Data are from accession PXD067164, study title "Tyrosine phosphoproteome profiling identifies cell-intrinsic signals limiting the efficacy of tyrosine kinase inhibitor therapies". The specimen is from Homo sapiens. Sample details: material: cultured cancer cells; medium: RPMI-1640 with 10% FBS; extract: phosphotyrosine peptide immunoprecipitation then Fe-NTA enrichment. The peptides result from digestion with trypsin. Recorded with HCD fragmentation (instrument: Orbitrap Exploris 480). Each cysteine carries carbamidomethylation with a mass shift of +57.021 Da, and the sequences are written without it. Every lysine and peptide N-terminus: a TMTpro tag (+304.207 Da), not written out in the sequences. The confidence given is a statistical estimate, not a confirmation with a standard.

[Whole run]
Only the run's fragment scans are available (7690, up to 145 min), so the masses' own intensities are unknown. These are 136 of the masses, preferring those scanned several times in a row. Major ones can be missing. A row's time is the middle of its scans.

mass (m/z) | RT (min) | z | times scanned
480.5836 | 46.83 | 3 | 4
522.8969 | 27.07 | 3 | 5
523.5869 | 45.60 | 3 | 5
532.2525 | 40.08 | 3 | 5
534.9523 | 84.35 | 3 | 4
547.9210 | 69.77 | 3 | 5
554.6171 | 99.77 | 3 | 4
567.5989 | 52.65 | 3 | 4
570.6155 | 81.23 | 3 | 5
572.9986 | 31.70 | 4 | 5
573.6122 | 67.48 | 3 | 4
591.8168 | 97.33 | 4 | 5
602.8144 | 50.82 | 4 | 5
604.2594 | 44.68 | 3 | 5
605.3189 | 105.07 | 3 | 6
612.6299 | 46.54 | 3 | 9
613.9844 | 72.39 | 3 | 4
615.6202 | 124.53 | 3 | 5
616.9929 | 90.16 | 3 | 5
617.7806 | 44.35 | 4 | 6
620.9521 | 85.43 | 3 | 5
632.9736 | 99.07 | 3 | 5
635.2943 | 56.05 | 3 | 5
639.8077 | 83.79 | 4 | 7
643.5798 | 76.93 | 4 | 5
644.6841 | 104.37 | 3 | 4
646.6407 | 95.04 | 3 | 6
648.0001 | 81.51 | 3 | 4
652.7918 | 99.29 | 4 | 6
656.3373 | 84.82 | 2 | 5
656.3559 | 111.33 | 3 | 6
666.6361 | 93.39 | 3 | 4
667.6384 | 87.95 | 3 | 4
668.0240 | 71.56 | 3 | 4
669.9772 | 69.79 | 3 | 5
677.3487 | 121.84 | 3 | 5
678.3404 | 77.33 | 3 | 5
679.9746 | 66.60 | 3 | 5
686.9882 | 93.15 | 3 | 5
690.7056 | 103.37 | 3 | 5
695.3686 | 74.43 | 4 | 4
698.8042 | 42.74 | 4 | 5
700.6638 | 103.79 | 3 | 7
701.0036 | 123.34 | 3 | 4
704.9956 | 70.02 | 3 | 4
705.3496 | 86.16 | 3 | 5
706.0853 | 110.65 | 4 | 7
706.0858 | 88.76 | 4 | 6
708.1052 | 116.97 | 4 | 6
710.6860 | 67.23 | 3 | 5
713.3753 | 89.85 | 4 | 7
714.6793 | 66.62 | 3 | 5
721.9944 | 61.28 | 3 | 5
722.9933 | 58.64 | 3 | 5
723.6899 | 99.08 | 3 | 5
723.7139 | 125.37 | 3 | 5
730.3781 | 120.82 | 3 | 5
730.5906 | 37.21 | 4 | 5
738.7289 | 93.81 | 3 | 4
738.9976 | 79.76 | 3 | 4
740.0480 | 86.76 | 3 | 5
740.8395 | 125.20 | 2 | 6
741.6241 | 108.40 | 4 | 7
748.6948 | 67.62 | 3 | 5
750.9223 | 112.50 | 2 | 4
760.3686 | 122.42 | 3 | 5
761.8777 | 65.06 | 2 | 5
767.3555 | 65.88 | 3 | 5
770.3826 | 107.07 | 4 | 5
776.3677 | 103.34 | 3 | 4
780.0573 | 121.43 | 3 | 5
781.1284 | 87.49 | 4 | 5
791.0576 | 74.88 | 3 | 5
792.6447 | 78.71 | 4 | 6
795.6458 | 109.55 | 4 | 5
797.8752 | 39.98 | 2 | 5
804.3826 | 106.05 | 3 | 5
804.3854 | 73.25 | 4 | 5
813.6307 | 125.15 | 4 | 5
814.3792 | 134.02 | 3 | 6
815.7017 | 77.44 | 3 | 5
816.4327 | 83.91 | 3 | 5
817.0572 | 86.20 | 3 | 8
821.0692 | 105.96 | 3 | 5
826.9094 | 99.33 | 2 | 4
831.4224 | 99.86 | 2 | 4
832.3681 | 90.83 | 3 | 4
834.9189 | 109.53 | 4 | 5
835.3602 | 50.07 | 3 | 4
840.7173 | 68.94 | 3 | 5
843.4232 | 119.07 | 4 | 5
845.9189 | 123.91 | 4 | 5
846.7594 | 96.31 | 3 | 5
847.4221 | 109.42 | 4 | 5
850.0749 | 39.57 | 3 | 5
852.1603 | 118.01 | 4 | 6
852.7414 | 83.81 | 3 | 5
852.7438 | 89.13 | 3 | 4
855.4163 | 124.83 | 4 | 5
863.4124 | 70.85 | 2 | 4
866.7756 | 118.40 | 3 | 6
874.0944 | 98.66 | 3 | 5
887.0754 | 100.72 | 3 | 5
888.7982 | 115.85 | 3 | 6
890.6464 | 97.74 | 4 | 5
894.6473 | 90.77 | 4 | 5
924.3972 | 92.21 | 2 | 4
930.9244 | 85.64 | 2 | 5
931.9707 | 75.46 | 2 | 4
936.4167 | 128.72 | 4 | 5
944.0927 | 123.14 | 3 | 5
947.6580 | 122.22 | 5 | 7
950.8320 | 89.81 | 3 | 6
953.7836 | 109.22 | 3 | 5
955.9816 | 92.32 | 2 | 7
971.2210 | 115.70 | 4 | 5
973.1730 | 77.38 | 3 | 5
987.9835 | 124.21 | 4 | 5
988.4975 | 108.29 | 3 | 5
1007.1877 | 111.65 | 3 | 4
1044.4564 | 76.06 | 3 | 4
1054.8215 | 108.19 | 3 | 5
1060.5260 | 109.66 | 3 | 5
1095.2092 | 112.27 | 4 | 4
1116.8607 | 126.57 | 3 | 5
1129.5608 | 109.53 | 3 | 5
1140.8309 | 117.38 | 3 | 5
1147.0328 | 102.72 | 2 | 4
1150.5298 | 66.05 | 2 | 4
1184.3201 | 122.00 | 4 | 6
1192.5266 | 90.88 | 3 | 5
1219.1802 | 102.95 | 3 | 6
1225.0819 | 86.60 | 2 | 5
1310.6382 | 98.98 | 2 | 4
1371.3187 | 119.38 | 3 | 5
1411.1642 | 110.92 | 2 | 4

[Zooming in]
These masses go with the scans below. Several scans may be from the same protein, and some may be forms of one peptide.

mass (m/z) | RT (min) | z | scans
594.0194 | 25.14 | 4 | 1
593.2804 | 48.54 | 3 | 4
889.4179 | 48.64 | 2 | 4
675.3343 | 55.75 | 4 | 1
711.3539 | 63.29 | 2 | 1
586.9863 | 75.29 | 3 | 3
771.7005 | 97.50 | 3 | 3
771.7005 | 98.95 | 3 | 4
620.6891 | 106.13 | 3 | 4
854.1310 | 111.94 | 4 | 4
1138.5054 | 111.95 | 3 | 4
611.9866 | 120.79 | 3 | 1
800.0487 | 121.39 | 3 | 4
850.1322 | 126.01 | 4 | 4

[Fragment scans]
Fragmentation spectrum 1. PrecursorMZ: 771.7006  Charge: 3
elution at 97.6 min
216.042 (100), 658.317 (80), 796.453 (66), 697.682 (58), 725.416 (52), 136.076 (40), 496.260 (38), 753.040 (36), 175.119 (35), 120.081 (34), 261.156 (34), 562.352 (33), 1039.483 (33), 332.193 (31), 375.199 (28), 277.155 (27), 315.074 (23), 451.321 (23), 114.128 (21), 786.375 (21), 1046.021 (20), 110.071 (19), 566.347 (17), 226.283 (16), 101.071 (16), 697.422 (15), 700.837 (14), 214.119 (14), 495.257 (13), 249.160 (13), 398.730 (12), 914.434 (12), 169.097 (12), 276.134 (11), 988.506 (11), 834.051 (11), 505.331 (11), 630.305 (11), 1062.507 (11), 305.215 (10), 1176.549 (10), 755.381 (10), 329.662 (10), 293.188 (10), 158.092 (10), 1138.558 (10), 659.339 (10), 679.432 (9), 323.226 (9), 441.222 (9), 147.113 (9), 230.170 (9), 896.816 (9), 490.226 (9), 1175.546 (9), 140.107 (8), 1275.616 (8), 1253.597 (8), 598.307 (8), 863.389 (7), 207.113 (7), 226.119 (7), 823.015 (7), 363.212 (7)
Labelled peaks: 175.119 -> y1, 375.199 -> y3, 490.226 -> y4, 658.317 -> y6, 329.662 -> y6 2+, 786.375 -> y7, 914.434 -> y8, 1175.546 -> y10, 505.331 -> b2, 562.352 -> b3, 725.416 -> b4, 796.453 -> b5, 1039.483 -> b6, 1138.558 -> b7, 158.092 -> y1-NH3, 697.422 -> a4, 101.071 -> imm. Q, 120.081 -> imm. F, 136.076 -> imm. Y, 216.042 -> imm. Y(ph), 305.215 -> cleaved tag, 1176.549 -> y10 13C
Peptide: SLGYAY[Phospho]VNFQQPADAER
Chance of being right: 0.99
Source protein: Polyadenylate-binding protein 1 (PABPC1, P11940) (or a close relative)

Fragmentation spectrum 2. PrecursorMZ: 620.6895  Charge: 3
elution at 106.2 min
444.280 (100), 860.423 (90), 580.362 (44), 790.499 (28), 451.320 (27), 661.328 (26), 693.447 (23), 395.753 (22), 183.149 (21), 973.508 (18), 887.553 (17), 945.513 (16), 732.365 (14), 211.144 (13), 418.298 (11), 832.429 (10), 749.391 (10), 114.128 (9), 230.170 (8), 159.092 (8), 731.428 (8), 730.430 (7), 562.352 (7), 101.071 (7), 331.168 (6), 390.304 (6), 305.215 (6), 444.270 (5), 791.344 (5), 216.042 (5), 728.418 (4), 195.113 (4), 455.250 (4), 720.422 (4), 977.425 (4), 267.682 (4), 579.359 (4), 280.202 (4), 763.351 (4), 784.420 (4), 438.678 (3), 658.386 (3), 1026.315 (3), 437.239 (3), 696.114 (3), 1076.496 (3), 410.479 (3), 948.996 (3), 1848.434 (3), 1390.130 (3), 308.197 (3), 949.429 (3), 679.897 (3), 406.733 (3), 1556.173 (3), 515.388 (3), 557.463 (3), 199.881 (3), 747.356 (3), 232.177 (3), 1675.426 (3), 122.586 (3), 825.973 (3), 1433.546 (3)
Labelled peaks: 451.320 -> y1, 580.362 -> y2, 693.447 -> y3, 790.499 -> y4, 395.753 -> y4 2+, 887.553 -> y5, 444.280 -> y5 2+, 418.298 -> b1, 661.328 -> b2, 732.365 -> b3, 860.423 -> b4, 973.508 -> b5, 562.352 -> y2-H2O, 390.304 -> a1, 832.429 -> a4, 945.513 -> a5, 183.149 -> internal-IP-CO, 195.113 -> internal-PP, 211.144 -> internal-IP, 308.197 -> internal-IPP, 437.239 -> internal-PPIE, 101.071 -> imm. Q, 216.042 -> imm. Y(ph), 305.215 -> cleaved tag
Peptide: LY[Phospho]AQIPPIEK
Chance of being right: 0.99
Source protein: Dynein axonemal light chain 1 (DNAL1, Q4LDG9)

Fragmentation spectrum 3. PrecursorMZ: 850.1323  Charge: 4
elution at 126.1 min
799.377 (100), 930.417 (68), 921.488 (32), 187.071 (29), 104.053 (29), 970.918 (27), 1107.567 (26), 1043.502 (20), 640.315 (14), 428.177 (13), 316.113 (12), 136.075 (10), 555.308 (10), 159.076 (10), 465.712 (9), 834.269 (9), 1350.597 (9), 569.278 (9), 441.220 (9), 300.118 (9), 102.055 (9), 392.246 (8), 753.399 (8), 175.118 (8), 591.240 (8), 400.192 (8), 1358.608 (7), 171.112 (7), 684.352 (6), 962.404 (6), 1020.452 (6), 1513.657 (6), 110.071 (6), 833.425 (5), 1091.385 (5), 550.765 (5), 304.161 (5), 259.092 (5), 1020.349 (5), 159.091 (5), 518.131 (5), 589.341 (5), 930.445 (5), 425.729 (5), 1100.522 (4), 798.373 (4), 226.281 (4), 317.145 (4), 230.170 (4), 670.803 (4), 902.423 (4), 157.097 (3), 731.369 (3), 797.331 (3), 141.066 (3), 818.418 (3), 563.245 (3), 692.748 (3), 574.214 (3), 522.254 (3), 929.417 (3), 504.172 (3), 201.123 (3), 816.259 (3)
Labelled peaks: 175.118 -> y1, 304.161 -> y2, 441.220 -> y3, 569.278 -> y4, 640.315 -> y5, 753.399 -> y6, 425.729 -> y7 2+, 921.488 -> y8, 1107.567 -> y9, 1350.597 -> y10, 1513.657 -> y11, 970.918 -> y15 2+, 1020.452 -> y16 2+, 392.246 -> b1, 555.308 -> b2, 684.352 -> b3, 799.377 -> b4, 930.417 -> b5, 1043.502 -> b6, 1100.522 -> b7, 1358.608 -> b9, 833.425 -> y7-NH3, 962.404 -> y15-NH3 2+, 902.423 -> a5, 159.076 -> internal-GE-CO, 171.112 -> internal-IG, 187.071 -> internal-GE, 259.092 -> internal-EE, 300.118 -> internal-PSD, 316.113 -> internal-GEE, 428.177 -> internal-PSDQ, 591.240 -> internal-PSDQY, 834.269 -> internal-PSDQYY[Phospho], 102.055 -> imm. E, 104.053 -> imm. M, 110.071 -> imm. H, 136.075 -> imm. Y, 159.091 -> imm. W
Peptide: SYEDMIGEEVPSDQYY[Phospho]WAPLAQHER
Chance of being right: 0.90
Also possible: SYEDMIGEEVPSDQY[Phospho]YWAPLAQHER, 0.10
Source protein: Catenin delta-1 (CTNND1, O60716)

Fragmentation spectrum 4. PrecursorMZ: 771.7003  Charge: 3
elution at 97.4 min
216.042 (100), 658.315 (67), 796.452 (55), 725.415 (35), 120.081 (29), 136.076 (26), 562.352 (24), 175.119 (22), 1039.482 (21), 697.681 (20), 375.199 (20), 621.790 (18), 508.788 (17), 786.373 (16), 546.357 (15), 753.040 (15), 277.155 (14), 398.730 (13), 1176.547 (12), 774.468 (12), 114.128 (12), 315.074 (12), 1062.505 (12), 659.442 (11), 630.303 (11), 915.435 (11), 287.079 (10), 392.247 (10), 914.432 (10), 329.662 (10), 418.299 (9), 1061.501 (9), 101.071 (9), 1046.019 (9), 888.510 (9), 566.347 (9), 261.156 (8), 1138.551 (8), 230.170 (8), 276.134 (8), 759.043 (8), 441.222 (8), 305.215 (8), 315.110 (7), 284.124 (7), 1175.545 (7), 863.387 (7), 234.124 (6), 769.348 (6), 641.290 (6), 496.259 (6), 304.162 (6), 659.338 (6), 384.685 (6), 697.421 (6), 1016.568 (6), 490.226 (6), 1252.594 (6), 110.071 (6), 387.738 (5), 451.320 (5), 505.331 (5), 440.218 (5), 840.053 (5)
The same precursor as scan 1 and at about the same time. Recurring here: scan 1's y1, y3, y4, y6, y6 2+, y7, y8 and y10.
Labelled peaks: 175.119 -> y1, 304.162 -> y2, 375.199 -> y3, 490.226 -> y4, 658.315 -> y6, 329.662 -> y6 2+, 786.373 -> y7, 914.432 -> y8, 1061.501 -> y9, 1175.545 -> y10, 392.247 -> b1, 505.331 -> b2, 562.352 -> b3, 725.415 -> b4, 796.452 -> b5, 1039.482 -> b6, 1138.551 -> b7, 1252.594 -> b8, 641.290 -> y6-NH3, 769.348 -> y7-NH3, 384.685 -> y7-H2O 2+, 697.421 -> a4, 276.134 -> internal-FQ, 284.124 -> internal-PAD, 287.079 -> internal-AY[Phospho]-CO, 315.074 -> internal-AY[Phospho], 101.071 -> imm. Q, 120.081 -> imm. F, 136.076 -> imm. Y, 216.042 -> imm. Y(ph), 305.215 -> cleaved tag, 915.435 -> y8 13C, 1062.505 -> y9 13C
Peptide: SLGYAY[Phospho]VNFQQPADAER
Chance of being right: 0.99
Source protein: Polyadenylate-binding protein 1 (PABPC1, P11940) (or a close relative)

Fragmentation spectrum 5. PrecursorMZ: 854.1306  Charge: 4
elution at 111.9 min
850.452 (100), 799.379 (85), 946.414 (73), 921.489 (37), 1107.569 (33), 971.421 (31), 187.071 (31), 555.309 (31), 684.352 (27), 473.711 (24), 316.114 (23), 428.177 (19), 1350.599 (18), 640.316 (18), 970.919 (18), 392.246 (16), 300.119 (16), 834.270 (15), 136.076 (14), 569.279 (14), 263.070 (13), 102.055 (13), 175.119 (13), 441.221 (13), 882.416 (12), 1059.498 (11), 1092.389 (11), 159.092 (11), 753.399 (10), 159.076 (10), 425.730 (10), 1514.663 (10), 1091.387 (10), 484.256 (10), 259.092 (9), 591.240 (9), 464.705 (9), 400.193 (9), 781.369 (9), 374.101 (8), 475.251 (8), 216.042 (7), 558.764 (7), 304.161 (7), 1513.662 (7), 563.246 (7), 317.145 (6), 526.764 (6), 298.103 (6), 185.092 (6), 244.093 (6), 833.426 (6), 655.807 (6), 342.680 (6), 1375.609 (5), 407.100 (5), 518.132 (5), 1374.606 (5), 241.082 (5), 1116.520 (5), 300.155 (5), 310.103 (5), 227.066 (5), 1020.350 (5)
Against scan 3, this peptide measures about 15.99 Da heavier. Shared peaks include that scan's y5, y6, y7 2+, y8, y9, y10, y11 and y15 2+. Shifted by that mass: that scan's b5 to 946.414, b6 to 1059.498, b7 to 1116.520, b9 to 1374.606.
Labelled peaks: 175.119 -> y1, 304.161 -> y2, 441.221 -> y3, 569.279 -> y4, 640.316 -> y5, 753.399 -> y6, 850.452 -> y7, 425.730 -> y7 2+, 921.489 -> y8, 1107.569 -> y9, 1350.599 -> y10, 1513.662 -> y11, 970.919 -> y15 2+, 392.246 -> b1, 555.309 -> b2, 684.352 -> b3, 799.379 -> b4, 946.414 -> b5, 1059.498 -> b6, 1116.520 -> b7, 1374.606 -> b9, 833.426 -> y7-NH3, 781.369 -> b4-H2O, 882.416 -> b5-CH4SO, 159.076 -> internal-GE-CO, 185.092 -> internal-PS, 187.071 -> internal-GE, 241.082 -> internal-EE-H2O, 244.093 -> internal-DQ, 259.092 -> internal-EE, 263.070 -> internal-DM[Oxidation], 298.103 -> internal-GEE-H2O, 300.119 -> internal-PSD, 300.155 -> internal-IGE, 316.114 -> internal-GEE, 407.100 -> internal-YY[Phospho], 428.177 -> internal-PSDQ, 591.240 -> internal-PSDQY, 834.270 -> internal-PSDQYY[Phospho], 102.055 -> imm. E, 136.076 -> imm. Y, 159.092 -> imm. W, 216.042 -> imm. Y(ph), 971.421 -> y15 2+ 13C, 1375.609 -> b9 13C, 1514.663 -> y11 13C
Peptide: SYEDM[Oxidation]IGEEVPSDQYY[Phospho]WAPLAQHER
Chance of being right: 0.90
Also possible: SYEDM[Oxidation]IGEEVPSDQY[Phospho]YWAPLAQHER, 0.05
Source protein: Catenin delta-1 (CTNND1, O60716)

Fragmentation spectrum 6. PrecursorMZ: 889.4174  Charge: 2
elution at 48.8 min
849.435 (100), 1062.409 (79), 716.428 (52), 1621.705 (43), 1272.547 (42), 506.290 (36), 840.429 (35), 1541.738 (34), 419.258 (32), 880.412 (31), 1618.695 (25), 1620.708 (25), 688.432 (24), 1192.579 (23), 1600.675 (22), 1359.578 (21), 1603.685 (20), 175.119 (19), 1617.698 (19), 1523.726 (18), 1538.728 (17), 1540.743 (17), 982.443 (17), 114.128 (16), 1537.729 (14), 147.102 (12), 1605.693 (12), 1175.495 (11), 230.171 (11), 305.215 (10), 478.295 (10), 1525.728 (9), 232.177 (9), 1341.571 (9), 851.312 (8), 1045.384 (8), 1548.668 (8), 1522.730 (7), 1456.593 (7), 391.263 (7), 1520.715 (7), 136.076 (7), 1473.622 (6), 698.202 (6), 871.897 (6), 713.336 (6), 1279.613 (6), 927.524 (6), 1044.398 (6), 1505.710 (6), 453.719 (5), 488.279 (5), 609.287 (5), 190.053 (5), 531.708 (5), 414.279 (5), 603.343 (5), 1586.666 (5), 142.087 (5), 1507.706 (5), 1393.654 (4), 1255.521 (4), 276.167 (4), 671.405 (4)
Labelled peaks: 175.119 -> y1, 276.167 -> y2, 851.312 -> y6, 1062.409 -> y8, 531.708 -> y8 2+, 1175.495 -> y9, 1272.547 -> y10, 1359.578 -> y11, 419.258 -> b1, 506.290 -> b2, 603.343 -> b3, 716.428 -> b4, 927.524 -> b6, 1044.398 -> y8-H2O, 1045.384 -> y8-NH3, 1255.521 -> y10-NH3, 1341.571 -> y11-H2O, 488.279 -> b2-H2O, 391.263 -> a1, 478.295 -> a2, 688.432 -> a4, 840.429 -> precursor-H3PO4 2+, 880.412 -> precursor-H2O 2+, 136.076 -> imm. Y, 305.215 -> cleaved tag
Peptide: NSPLPNCTY[Phospho]ATR
Chance of being right: 0.99
Source protein: Tight junction-associated protein 1 (TJAP1, Q5JTD0)

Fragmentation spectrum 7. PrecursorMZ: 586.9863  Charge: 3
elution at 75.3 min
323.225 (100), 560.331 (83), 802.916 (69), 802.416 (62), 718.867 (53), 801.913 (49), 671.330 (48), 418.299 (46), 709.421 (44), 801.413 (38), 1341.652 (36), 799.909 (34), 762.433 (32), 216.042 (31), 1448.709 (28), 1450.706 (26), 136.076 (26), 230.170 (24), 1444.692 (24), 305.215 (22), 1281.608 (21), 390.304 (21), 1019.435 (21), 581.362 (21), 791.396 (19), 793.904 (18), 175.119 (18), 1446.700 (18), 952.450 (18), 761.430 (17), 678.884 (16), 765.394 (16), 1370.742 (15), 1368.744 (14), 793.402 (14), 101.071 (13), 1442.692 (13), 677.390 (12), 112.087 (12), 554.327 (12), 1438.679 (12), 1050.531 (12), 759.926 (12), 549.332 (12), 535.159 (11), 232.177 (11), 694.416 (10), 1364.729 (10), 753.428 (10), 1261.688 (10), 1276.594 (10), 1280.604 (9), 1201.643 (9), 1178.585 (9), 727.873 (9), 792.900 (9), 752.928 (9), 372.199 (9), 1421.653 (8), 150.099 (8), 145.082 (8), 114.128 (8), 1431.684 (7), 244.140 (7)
Labelled peaks: 175.119 -> y1, 1050.531 -> y5, 1178.585 -> y6, 1341.652 -> y7, 671.330 -> y7 2+, 418.299 -> b1, 581.362 -> b2, 709.421 -> b3, 390.304 -> a1, 554.327 -> precursor-H3PO4 3+, 101.071 -> imm. Q, 112.087 -> imm. R-NH3, 136.076 -> imm. Y, 305.215 -> cleaved tag
Peptide: LYQT[Phospho]FKDR
Chance of being right: 0.90
Source protein: Centriole and centriolar satellite protein OFD1 (OFD1, O75665)

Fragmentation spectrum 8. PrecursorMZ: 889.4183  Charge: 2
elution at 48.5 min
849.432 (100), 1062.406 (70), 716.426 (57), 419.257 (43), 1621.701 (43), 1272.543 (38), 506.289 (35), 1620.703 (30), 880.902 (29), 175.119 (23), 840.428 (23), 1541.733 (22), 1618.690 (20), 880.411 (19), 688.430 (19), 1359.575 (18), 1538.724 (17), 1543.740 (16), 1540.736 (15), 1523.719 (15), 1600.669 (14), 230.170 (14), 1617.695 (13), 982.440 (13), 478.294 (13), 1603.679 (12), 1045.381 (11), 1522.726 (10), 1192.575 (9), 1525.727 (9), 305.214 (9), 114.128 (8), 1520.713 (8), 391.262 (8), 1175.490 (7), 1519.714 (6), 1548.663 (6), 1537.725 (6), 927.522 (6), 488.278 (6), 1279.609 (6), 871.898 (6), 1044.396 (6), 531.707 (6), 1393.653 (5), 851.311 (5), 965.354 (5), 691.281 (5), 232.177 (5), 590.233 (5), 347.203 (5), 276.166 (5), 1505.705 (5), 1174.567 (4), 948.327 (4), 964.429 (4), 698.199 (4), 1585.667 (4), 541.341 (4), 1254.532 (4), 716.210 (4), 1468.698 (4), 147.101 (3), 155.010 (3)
The same precursor as scan 6 and at about the same time. The peaks in common include that scan's y1, y2, y6, y8, y8 2+, y9, y10 and y11.
Labelled peaks: 175.119 -> y1, 276.166 -> y2, 347.203 -> y3, 590.233 -> y4, 691.281 -> y5, 851.311 -> y6, 965.354 -> y7, 1062.406 -> y8, 531.707 -> y8 2+, 1175.490 -> y9, 1272.543 -> y10, 1359.575 -> y11, 419.257 -> b1, 506.289 -> b2, 716.426 -> b4, 927.522 -> b6, 948.327 -> y7-NH3, 1044.396 -> y8-H2O, 1045.381 -> y8-NH3, 1254.532 -> y10-H2O, 488.278 -> b2-H2O, 391.262 -> a1, 478.294 -> a2, 688.430 -> a4, 840.428 -> precursor-H3PO4 2+, 880.411 -> precursor-H2O 2+, 880.902 -> precursor-NH3 2+, 716.210 -> internal-PNCTY[Phospho], 305.214 -> cleaved tag
Peptide: NSPLPNCTY[Phospho]ATR
Chance of being right: 0.99
Source protein: Tight junction-associated protein 1 (TJAP1, Q5JTD0)

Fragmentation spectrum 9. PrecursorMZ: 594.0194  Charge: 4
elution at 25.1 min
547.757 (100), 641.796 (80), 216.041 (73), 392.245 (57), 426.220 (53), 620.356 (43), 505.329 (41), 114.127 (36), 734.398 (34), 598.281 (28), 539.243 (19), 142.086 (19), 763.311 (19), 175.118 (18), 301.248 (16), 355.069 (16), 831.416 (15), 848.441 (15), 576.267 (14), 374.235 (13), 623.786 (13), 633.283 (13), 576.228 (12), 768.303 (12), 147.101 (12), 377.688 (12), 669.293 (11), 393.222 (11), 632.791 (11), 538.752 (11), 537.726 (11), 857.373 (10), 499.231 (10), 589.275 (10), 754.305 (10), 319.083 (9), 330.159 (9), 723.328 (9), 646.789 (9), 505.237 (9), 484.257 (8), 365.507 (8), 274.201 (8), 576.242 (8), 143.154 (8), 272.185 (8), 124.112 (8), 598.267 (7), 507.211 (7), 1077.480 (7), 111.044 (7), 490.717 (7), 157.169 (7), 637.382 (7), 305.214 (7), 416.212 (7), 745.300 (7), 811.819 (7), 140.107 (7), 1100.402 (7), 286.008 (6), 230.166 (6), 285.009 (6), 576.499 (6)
Labelled peaks: 175.118 -> y1, 426.220 -> y3, 598.267 -> y5, 377.688 -> y6 2+, 499.231 -> y8 2+, 547.757 -> y9 2+, 365.507 -> y9 3+, 598.281 -> y10 2+, 641.796 -> y11 2+, 763.311 -> y12 2+, 392.245 -> b1, 505.329 -> b2, 620.356 -> b3, 734.398 -> b4, 848.441 -> b5, 490.717 -> y8-NH3 2+, 1077.480 -> y9-NH3, 538.752 -> y9-H2O 2+, 539.243 -> y9-NH3 2+, 589.275 -> y10-H2O 2+, 632.791 -> y11-H2O 2+, 633.283 -> y11-NH3 2+, 754.305 -> y12-H2O 2+, 811.819 -> y13-NH3 2+, 831.416 -> b5-NH3, 669.293 -> internal-PNERGD, 216.041 -> imm. Y(ph), 305.214 -> cleaved tag
Peptide: SLDNNY[Phospho]STPNERGDHNR
Chance of being right: 0.75
Also possible: SLDNNYST[Phospho]PNERGDHNR, 0.15; SLDNNYS[Phospho]TPNERGDHNR, 0.05
Source protein: Catenin delta-1 (CTNND1, O60716)

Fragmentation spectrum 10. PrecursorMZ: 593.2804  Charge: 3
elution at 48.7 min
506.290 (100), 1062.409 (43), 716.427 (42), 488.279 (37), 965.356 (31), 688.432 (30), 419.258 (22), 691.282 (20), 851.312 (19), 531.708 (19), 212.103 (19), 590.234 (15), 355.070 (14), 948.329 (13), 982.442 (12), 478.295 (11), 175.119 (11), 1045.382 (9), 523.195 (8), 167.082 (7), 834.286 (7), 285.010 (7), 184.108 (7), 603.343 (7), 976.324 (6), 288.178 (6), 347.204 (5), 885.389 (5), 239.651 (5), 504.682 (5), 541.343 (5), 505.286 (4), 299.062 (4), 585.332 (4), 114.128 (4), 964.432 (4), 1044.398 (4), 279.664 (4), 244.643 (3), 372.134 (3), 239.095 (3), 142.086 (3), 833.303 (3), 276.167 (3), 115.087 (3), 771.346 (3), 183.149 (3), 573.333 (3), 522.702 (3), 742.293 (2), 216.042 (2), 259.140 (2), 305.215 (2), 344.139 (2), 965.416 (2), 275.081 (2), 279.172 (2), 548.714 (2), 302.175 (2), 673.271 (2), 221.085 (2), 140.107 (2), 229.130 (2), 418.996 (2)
Same neutral mass as scan 6, at another charge and at about the same time. The peaks in common include scan 6's b2, b3, b4, y1, y2, y6, y8 and y8 2+.
Labelled peaks: 175.119 -> y1, 276.167 -> y2, 347.204 -> y3, 590.234 -> y4, 691.282 -> y5, 851.312 -> y6, 965.356 -> y7, 1062.409 -> y8, 531.708 -> y8 2+, 419.258 -> b1, 506.290 -> b2, 603.343 -> b3, 716.427 -> b4, 259.140 -> y2-NH3, 673.271 -> y5-H2O, 833.303 -> y6-H2O, 834.286 -> y6-NH3, 948.329 -> y7-NH3, 1044.398 -> y8-H2O, 1045.382 -> y8-NH3, 522.702 -> y8-H2O 2+, 523.195 -> y8-NH3 2+, 488.279 -> b2-H2O, 585.332 -> b3-H2O, 478.295 -> a2, 688.432 -> a4, 184.108 -> internal-PN-CO, 212.103 -> internal-PN, 275.081 -> internal-NC, 372.134 -> internal-PNC, 216.042 -> imm. Y(ph), 305.215 -> cleaved tag
Peptide: NSPLPNCTY[Phospho]ATR
Chance of being right: 0.99
Source protein: Tight junction-associated protein 1 (TJAP1, Q5JTD0)

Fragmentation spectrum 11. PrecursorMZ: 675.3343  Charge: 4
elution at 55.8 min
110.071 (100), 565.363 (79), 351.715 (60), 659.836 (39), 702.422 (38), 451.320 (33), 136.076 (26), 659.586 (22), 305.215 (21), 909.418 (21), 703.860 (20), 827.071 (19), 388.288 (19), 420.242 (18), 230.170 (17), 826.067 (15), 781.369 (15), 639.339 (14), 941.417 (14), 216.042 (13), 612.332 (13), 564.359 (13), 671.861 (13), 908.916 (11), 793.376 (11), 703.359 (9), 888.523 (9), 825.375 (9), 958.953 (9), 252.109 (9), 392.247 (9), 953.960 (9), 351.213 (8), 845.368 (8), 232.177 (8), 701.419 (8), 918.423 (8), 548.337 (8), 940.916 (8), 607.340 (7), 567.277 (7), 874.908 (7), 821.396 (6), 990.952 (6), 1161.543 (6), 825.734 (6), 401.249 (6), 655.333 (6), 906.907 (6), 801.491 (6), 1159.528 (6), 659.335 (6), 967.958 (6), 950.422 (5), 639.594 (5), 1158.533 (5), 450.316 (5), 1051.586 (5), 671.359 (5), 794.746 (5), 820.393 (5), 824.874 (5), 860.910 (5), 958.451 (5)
Labelled peaks: 451.320 -> y1, 565.363 -> y2, 702.422 -> y3, 351.715 -> y3 2+, 420.242 -> b1, 548.337 -> y2-NH3, 392.247 -> a1, 252.109 -> internal-HN, 110.071 -> imm. H, 136.076 -> imm. Y, 216.042 -> imm. Y(ph), 305.215 -> cleaved tag
Peptide: DFGIS[Phospho]GFRFGALY[Phospho]THNK
Chance of being right: 0.85
Source protein: Probable inactive 1-aminocyclopropane-1-carboxylate synthase-like protein 2 (ACCSL, Q4AC99)

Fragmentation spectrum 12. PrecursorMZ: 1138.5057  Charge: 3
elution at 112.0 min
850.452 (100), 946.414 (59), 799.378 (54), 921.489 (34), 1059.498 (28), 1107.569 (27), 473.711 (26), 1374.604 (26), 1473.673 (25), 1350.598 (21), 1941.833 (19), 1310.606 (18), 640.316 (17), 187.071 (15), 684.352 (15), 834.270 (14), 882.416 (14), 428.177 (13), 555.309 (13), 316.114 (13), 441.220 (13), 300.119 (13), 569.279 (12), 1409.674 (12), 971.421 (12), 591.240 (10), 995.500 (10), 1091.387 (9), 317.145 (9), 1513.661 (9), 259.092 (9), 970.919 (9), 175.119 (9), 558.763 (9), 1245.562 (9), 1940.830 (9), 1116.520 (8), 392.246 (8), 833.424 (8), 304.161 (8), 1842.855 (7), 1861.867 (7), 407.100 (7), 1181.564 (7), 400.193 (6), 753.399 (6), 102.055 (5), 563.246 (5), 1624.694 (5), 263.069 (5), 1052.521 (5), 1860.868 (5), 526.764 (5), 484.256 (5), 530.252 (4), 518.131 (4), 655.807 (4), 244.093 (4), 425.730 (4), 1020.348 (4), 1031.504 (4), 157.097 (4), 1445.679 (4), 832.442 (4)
The same neutral mass as scan 5, in a different charge state and at about the same time. Shared peaks include that scan's y6, y7, y7 2+, y8, y9, y10, y11 and y15 2+.
Labelled peaks: 175.119 -> y1, 304.161 -> y2, 441.220 -> y3, 569.279 -> y4, 640.316 -> y5, 753.399 -> y6, 850.452 -> y7, 425.730 -> y7 2+, 921.489 -> y8, 1107.569 -> y9, 1350.598 -> y10, 1513.661 -> y11, 1940.830 -> y15, 970.919 -> y15 2+, 392.246 -> b1, 555.309 -> b2, 684.352 -> b3, 799.378 -> b4, 946.414 -> b5, 1059.498 -> b6, 1116.520 -> b7, 1245.562 -> b8, 1374.604 -> b9, 1473.673 -> b10, 832.442 -> y7-H2O, 833.424 -> y7-NH3, 1624.694 -> y12-NH3, 882.416 -> b5-CH4SO, 995.500 -> b6-CH4SO, 1052.521 -> b7-CH4SO, 1181.564 -> b8-CH4SO, 1310.606 -> b9-CH4SO, 1409.674 -> b10-CH4SO, 1031.504 -> a6, 1445.679 -> a10, 187.071 -> internal-GE, 244.093 -> internal-DQ, 259.092 -> internal-EE, 263.069 -> internal-DM[Oxidation], 300.119 -> internal-PSD, 316.114 -> internal-GEE, 407.100 -> internal-YY[Phospho], 428.177 -> internal-PSDQ, 591.240 -> internal-PSDQY, 834.270 -> internal-PSDQYY[Phospho], 102.055 -> imm. E, 971.421 -> y15 2+ 13C, 1941.833 -> y15 13C
Peptide: SYEDM[Oxidation]IGEEVPSDQYY[Phospho]WAPLAQHER
Chance of being right: 0.95
Source protein: Catenin delta-1 (CTNND1, O60716)

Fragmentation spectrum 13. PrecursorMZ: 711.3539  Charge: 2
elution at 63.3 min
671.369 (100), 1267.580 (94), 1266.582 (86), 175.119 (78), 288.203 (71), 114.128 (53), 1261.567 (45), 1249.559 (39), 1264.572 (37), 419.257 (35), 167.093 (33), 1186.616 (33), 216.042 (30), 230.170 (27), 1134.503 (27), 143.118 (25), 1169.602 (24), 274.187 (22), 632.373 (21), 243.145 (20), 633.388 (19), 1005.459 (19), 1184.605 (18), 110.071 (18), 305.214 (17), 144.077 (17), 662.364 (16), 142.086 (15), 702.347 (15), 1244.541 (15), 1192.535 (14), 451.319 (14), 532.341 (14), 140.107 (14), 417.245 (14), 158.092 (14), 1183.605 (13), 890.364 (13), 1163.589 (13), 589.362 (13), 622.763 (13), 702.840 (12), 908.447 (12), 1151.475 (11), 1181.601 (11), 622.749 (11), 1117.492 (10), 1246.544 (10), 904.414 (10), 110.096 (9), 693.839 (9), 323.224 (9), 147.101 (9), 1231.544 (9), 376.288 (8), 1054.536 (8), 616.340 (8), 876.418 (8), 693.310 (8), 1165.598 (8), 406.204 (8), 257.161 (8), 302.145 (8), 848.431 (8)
Labelled peaks: 175.119 -> y1, 288.203 -> y2, 417.245 -> y3, 890.364 -> y6, 419.257 -> b1, 532.341 -> b2, 633.388 -> b3, 876.418 -> b4, 1005.459 -> b5, 1134.503 -> b6, 158.092 -> y1-NH3, 662.364 -> precursor-H3PO4 2+, 702.347 -> precursor-H2O 2+, 702.840 -> precursor-NH3 2+, 216.042 -> imm. Y(ph), 305.214 -> cleaved tag
Peptide: NITY[Phospho]EELR
Chance of being right: 0.99
Source protein: OCIA domain-containing protein 1 (OCIAD1, Q9NX40)

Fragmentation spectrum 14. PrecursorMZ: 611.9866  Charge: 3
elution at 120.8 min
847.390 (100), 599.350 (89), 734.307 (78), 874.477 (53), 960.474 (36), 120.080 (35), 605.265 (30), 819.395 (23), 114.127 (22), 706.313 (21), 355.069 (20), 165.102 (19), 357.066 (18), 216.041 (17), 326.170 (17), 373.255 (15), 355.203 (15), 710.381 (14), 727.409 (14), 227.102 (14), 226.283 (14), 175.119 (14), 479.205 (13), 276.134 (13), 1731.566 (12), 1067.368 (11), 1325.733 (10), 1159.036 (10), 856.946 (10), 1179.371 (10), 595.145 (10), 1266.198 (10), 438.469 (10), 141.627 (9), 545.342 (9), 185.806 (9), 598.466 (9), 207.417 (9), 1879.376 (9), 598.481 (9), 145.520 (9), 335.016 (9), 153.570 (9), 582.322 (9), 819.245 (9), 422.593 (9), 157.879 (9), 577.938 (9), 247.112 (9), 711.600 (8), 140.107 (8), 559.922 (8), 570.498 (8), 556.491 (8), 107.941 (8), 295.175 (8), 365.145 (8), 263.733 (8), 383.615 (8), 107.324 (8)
Labelled peaks: 175.119 -> y1, 373.255 -> y3, 599.350 -> y5, 727.409 -> y6, 874.477 -> y7, 605.265 -> b2, 734.307 -> b3, 847.390 -> b4, 960.474 -> b5, 582.322 -> y5-NH3, 710.381 -> y6-NH3, 355.203 -> y6-H2O 2+, 706.313 -> a3, 819.395 -> a4, 227.102 -> internal-PE, 276.134 -> internal-FQ, 326.170 -> internal-PEV, 120.080 -> imm. F, 216.041 -> imm. Y(ph)
Peptide: GY[Phospho]ELLFQPEVVR
Chance of being right: 0.99
Source protein: Catenin delta-1 (CTNND1, O60716)

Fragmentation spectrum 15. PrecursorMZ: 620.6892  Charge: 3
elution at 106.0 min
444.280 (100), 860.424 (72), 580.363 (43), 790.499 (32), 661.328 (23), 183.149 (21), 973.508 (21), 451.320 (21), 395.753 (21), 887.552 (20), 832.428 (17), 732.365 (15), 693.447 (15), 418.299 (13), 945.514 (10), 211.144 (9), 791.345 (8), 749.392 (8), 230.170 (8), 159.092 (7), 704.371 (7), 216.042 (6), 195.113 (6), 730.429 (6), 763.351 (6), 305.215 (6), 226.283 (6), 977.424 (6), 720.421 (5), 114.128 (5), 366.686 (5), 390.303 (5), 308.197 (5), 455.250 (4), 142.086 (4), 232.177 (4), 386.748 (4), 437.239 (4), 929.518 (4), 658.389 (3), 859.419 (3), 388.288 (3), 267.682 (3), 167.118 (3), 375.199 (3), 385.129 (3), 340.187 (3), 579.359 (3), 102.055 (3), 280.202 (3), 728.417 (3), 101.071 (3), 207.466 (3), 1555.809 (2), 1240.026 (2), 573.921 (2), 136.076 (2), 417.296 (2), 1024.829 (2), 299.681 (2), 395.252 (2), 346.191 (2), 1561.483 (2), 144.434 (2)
Same precursor as scan 2 and at about the same time. Recurring here: scan 2's b5, y1, y2, y3, y4, y4 2+, y5 and y5 2+.
Labelled peaks: 451.320 -> y1, 580.363 -> y2, 693.447 -> y3, 790.499 -> y4, 395.753 -> y4 2+, 887.552 -> y5, 444.280 -> y5 2+, 418.299 -> b1, 661.328 -> b2, 732.365 -> b3, 860.424 -> b4, 973.508 -> b5, 386.748 -> y4-H2O 2+, 390.303 -> a1, 704.371 -> a3, 832.428 -> a4, 945.514 -> a5, 167.118 -> internal-PP-CO, 183.149 -> internal-IP-CO, 195.113 -> internal-PP, 211.144 -> internal-IP, 308.197 -> internal-IPP, 340.187 -> internal-PIE, 437.239 -> internal-PPIE, 101.071 -> imm. Q, 102.055 -> imm. E, 136.076 -> imm. Y, 216.042 -> imm. Y(ph), 305.215 -> cleaved tag
Peptide: LY[Phospho]AQIPPIEK
Chance of being right: 0.99
Source protein: Dynein axonemal light chain 1 (DNAL1, Q4LDG9)

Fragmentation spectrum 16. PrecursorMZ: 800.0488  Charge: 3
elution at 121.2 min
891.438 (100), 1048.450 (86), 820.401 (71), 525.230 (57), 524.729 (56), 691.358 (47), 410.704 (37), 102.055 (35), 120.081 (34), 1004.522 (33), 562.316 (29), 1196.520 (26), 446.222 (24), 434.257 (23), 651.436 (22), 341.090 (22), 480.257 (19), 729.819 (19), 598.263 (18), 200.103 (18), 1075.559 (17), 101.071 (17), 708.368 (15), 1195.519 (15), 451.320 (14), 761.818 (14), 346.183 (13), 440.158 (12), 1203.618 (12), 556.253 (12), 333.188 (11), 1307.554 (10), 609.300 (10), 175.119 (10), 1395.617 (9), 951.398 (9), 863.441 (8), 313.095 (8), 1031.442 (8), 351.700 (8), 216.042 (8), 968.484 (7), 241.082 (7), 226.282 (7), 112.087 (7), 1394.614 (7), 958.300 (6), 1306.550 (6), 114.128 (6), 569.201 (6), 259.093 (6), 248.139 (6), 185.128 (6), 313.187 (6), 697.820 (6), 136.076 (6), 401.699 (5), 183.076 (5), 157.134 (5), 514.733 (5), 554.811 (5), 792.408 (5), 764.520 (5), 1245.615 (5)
Labelled peaks: 175.119 -> y1, 333.188 -> y3, 480.257 -> y4, 609.300 -> y5, 708.368 -> y6, 951.398 -> y7, 1048.450 -> y8, 524.729 -> y8 2+, 1195.519 -> y9, 598.263 -> y9 2+, 1394.614 -> y11, 434.257 -> b1, 562.316 -> b2, 691.358 -> b3, 820.401 -> b4, 891.438 -> b5, 1004.522 -> b6, 1075.559 -> b7, 1203.618 -> b8, 1306.550 -> y10-NH3, 792.408 -> a4, 863.441 -> a5, 157.134 -> internal-AI-CO, 185.128 -> internal-AI, 200.103 -> internal-AQ, 241.082 -> internal-EE-H2O, 259.093 -> internal-EE, 313.095 -> internal-PY[Phospho]-CO, 313.187 -> internal-IAQ, 341.090 -> internal-PY[Phospho], 440.158 -> internal-PY[Phospho]V, 569.201 -> internal-PY[Phospho]VE, 101.071 -> imm. Q, 102.055 -> imm. E, 112.087 -> imm. R-NH3, 120.081 -> imm. F, 136.076 -> imm. Y, 216.042 -> imm. Y(ph), 525.230 -> y8 2+ 13C, 1395.617 -> y11 13C
Peptide: EQEEAIAQFPY[Phospho]VEFTGR
Chance of being right: 0.99
Source protein: Transmembrane protein 106C (TMEM106C, Q9BVX2)

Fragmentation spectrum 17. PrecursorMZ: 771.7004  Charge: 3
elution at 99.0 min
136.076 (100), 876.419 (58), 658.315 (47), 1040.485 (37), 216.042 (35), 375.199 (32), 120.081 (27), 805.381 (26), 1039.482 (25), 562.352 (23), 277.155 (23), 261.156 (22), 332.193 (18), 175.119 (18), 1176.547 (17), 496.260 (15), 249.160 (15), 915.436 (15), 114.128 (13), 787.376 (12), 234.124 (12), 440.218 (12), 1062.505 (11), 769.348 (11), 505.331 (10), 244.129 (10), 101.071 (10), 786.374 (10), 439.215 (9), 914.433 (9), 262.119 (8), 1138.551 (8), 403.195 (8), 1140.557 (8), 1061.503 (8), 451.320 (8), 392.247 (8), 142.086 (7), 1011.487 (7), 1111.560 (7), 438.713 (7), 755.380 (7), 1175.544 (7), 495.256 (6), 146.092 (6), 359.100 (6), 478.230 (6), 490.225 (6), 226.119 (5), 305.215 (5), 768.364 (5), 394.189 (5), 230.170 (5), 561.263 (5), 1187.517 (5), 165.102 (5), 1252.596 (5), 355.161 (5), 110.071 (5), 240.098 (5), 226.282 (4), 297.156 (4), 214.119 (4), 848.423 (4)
Same precursor as scan 4, but 2 min later. A modification may sit on another residue here, which would move the fragments between the two sites. The peaks in common include that scan's y1, y3, y4, y6, y7, y8, y9 and y10.
Labelled peaks: 175.119 -> y1, 375.199 -> y3, 490.225 -> y4, 561.263 -> y5, 658.315 -> y6, 786.374 -> y7, 914.433 -> y8, 1061.503 -> y9, 1175.544 -> y10, 392.247 -> b1, 505.331 -> b2, 562.352 -> b3, 805.381 -> b4, 876.419 -> b5, 1039.482 -> b6, 1138.551 -> b7, 1252.596 -> b8, 768.364 -> y7-H2O, 769.348 -> y7-NH3, 787.376 -> b4-H2O, 848.423 -> a5, 1011.487 -> a6, 214.119 -> internal-VN, 226.119 -> internal-QP, 234.124 -> internal-NF-CO, 262.119 -> internal-NF, 297.156 -> internal-QPA, 355.161 -> internal-PADA, 101.071 -> imm. Q, 120.081 -> imm. F, 136.076 -> imm. Y, 216.042 -> imm. Y(ph), 305.215 -> cleaved tag
Peptide: SLGY[Phospho]AYVNFQQPADAER
Chance of being right: 0.99
Source protein: Polyadenylate-binding protein 1 (PABPC1, P11940) (or a close relative)

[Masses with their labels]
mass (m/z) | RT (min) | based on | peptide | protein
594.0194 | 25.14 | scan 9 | SLDNNY[Phospho]STPNERGDHNR (site uncertain) | CTNND1
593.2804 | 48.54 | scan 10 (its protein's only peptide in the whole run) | NSPLPNCTY[Phospho]ATR | TJAP1 (rests on one peptide)
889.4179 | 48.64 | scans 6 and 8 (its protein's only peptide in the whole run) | NSPLPNCTY[Phospho]ATR | TJAP1 (rests on one peptide)
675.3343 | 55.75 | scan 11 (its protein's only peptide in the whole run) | DFGIS[Phospho]GFRFGALY[Phospho]THNK | ACCSL (rests on one peptide)
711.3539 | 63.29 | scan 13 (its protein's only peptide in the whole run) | NITY[Phospho]EELR | OCIAD1 (rests on one peptide)
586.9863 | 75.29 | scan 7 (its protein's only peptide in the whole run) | LYQT[Phospho]FKDR | OFD1 (rests on one peptide)
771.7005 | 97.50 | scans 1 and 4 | SLGYAY[Phospho]VNFQQPADAER | PABPC1 (or a close relative)
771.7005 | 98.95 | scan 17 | SLGY[Phospho]AYVNFQQPADAER | PABPC1 (or a close relative)
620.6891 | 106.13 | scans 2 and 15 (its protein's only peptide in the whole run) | LY[Phospho]AQIPPIEK | DNAL1 (rests on one peptide)
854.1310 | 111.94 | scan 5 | SYEDM[Oxidation]IGEEVPSDQYY[Phospho]WAPLAQHER (site uncertain) | CTNND1
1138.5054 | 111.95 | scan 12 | SYEDM[Oxidation]IGEEVPSDQYY[Phospho]WAPLAQHER | CTNND1
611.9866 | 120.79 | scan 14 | GY[Phospho]ELLFQPEVVR | CTNND1
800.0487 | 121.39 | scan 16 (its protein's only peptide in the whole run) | EQEEAIAQFPY[Phospho]VEFTGR | TMEM106C (rests on one peptide)
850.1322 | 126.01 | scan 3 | SYEDMIGEEVPSDQYY[Phospho]WAPLAQHER (site uncertain) | CTNND1

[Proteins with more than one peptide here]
- Scans 3, 5, 9, 12 and 14: 3 peptides of Catenin delta-1 (CTNND1, O60716). These scans cover residues 320-344, 655-666 and 899-915 of its 968 residues.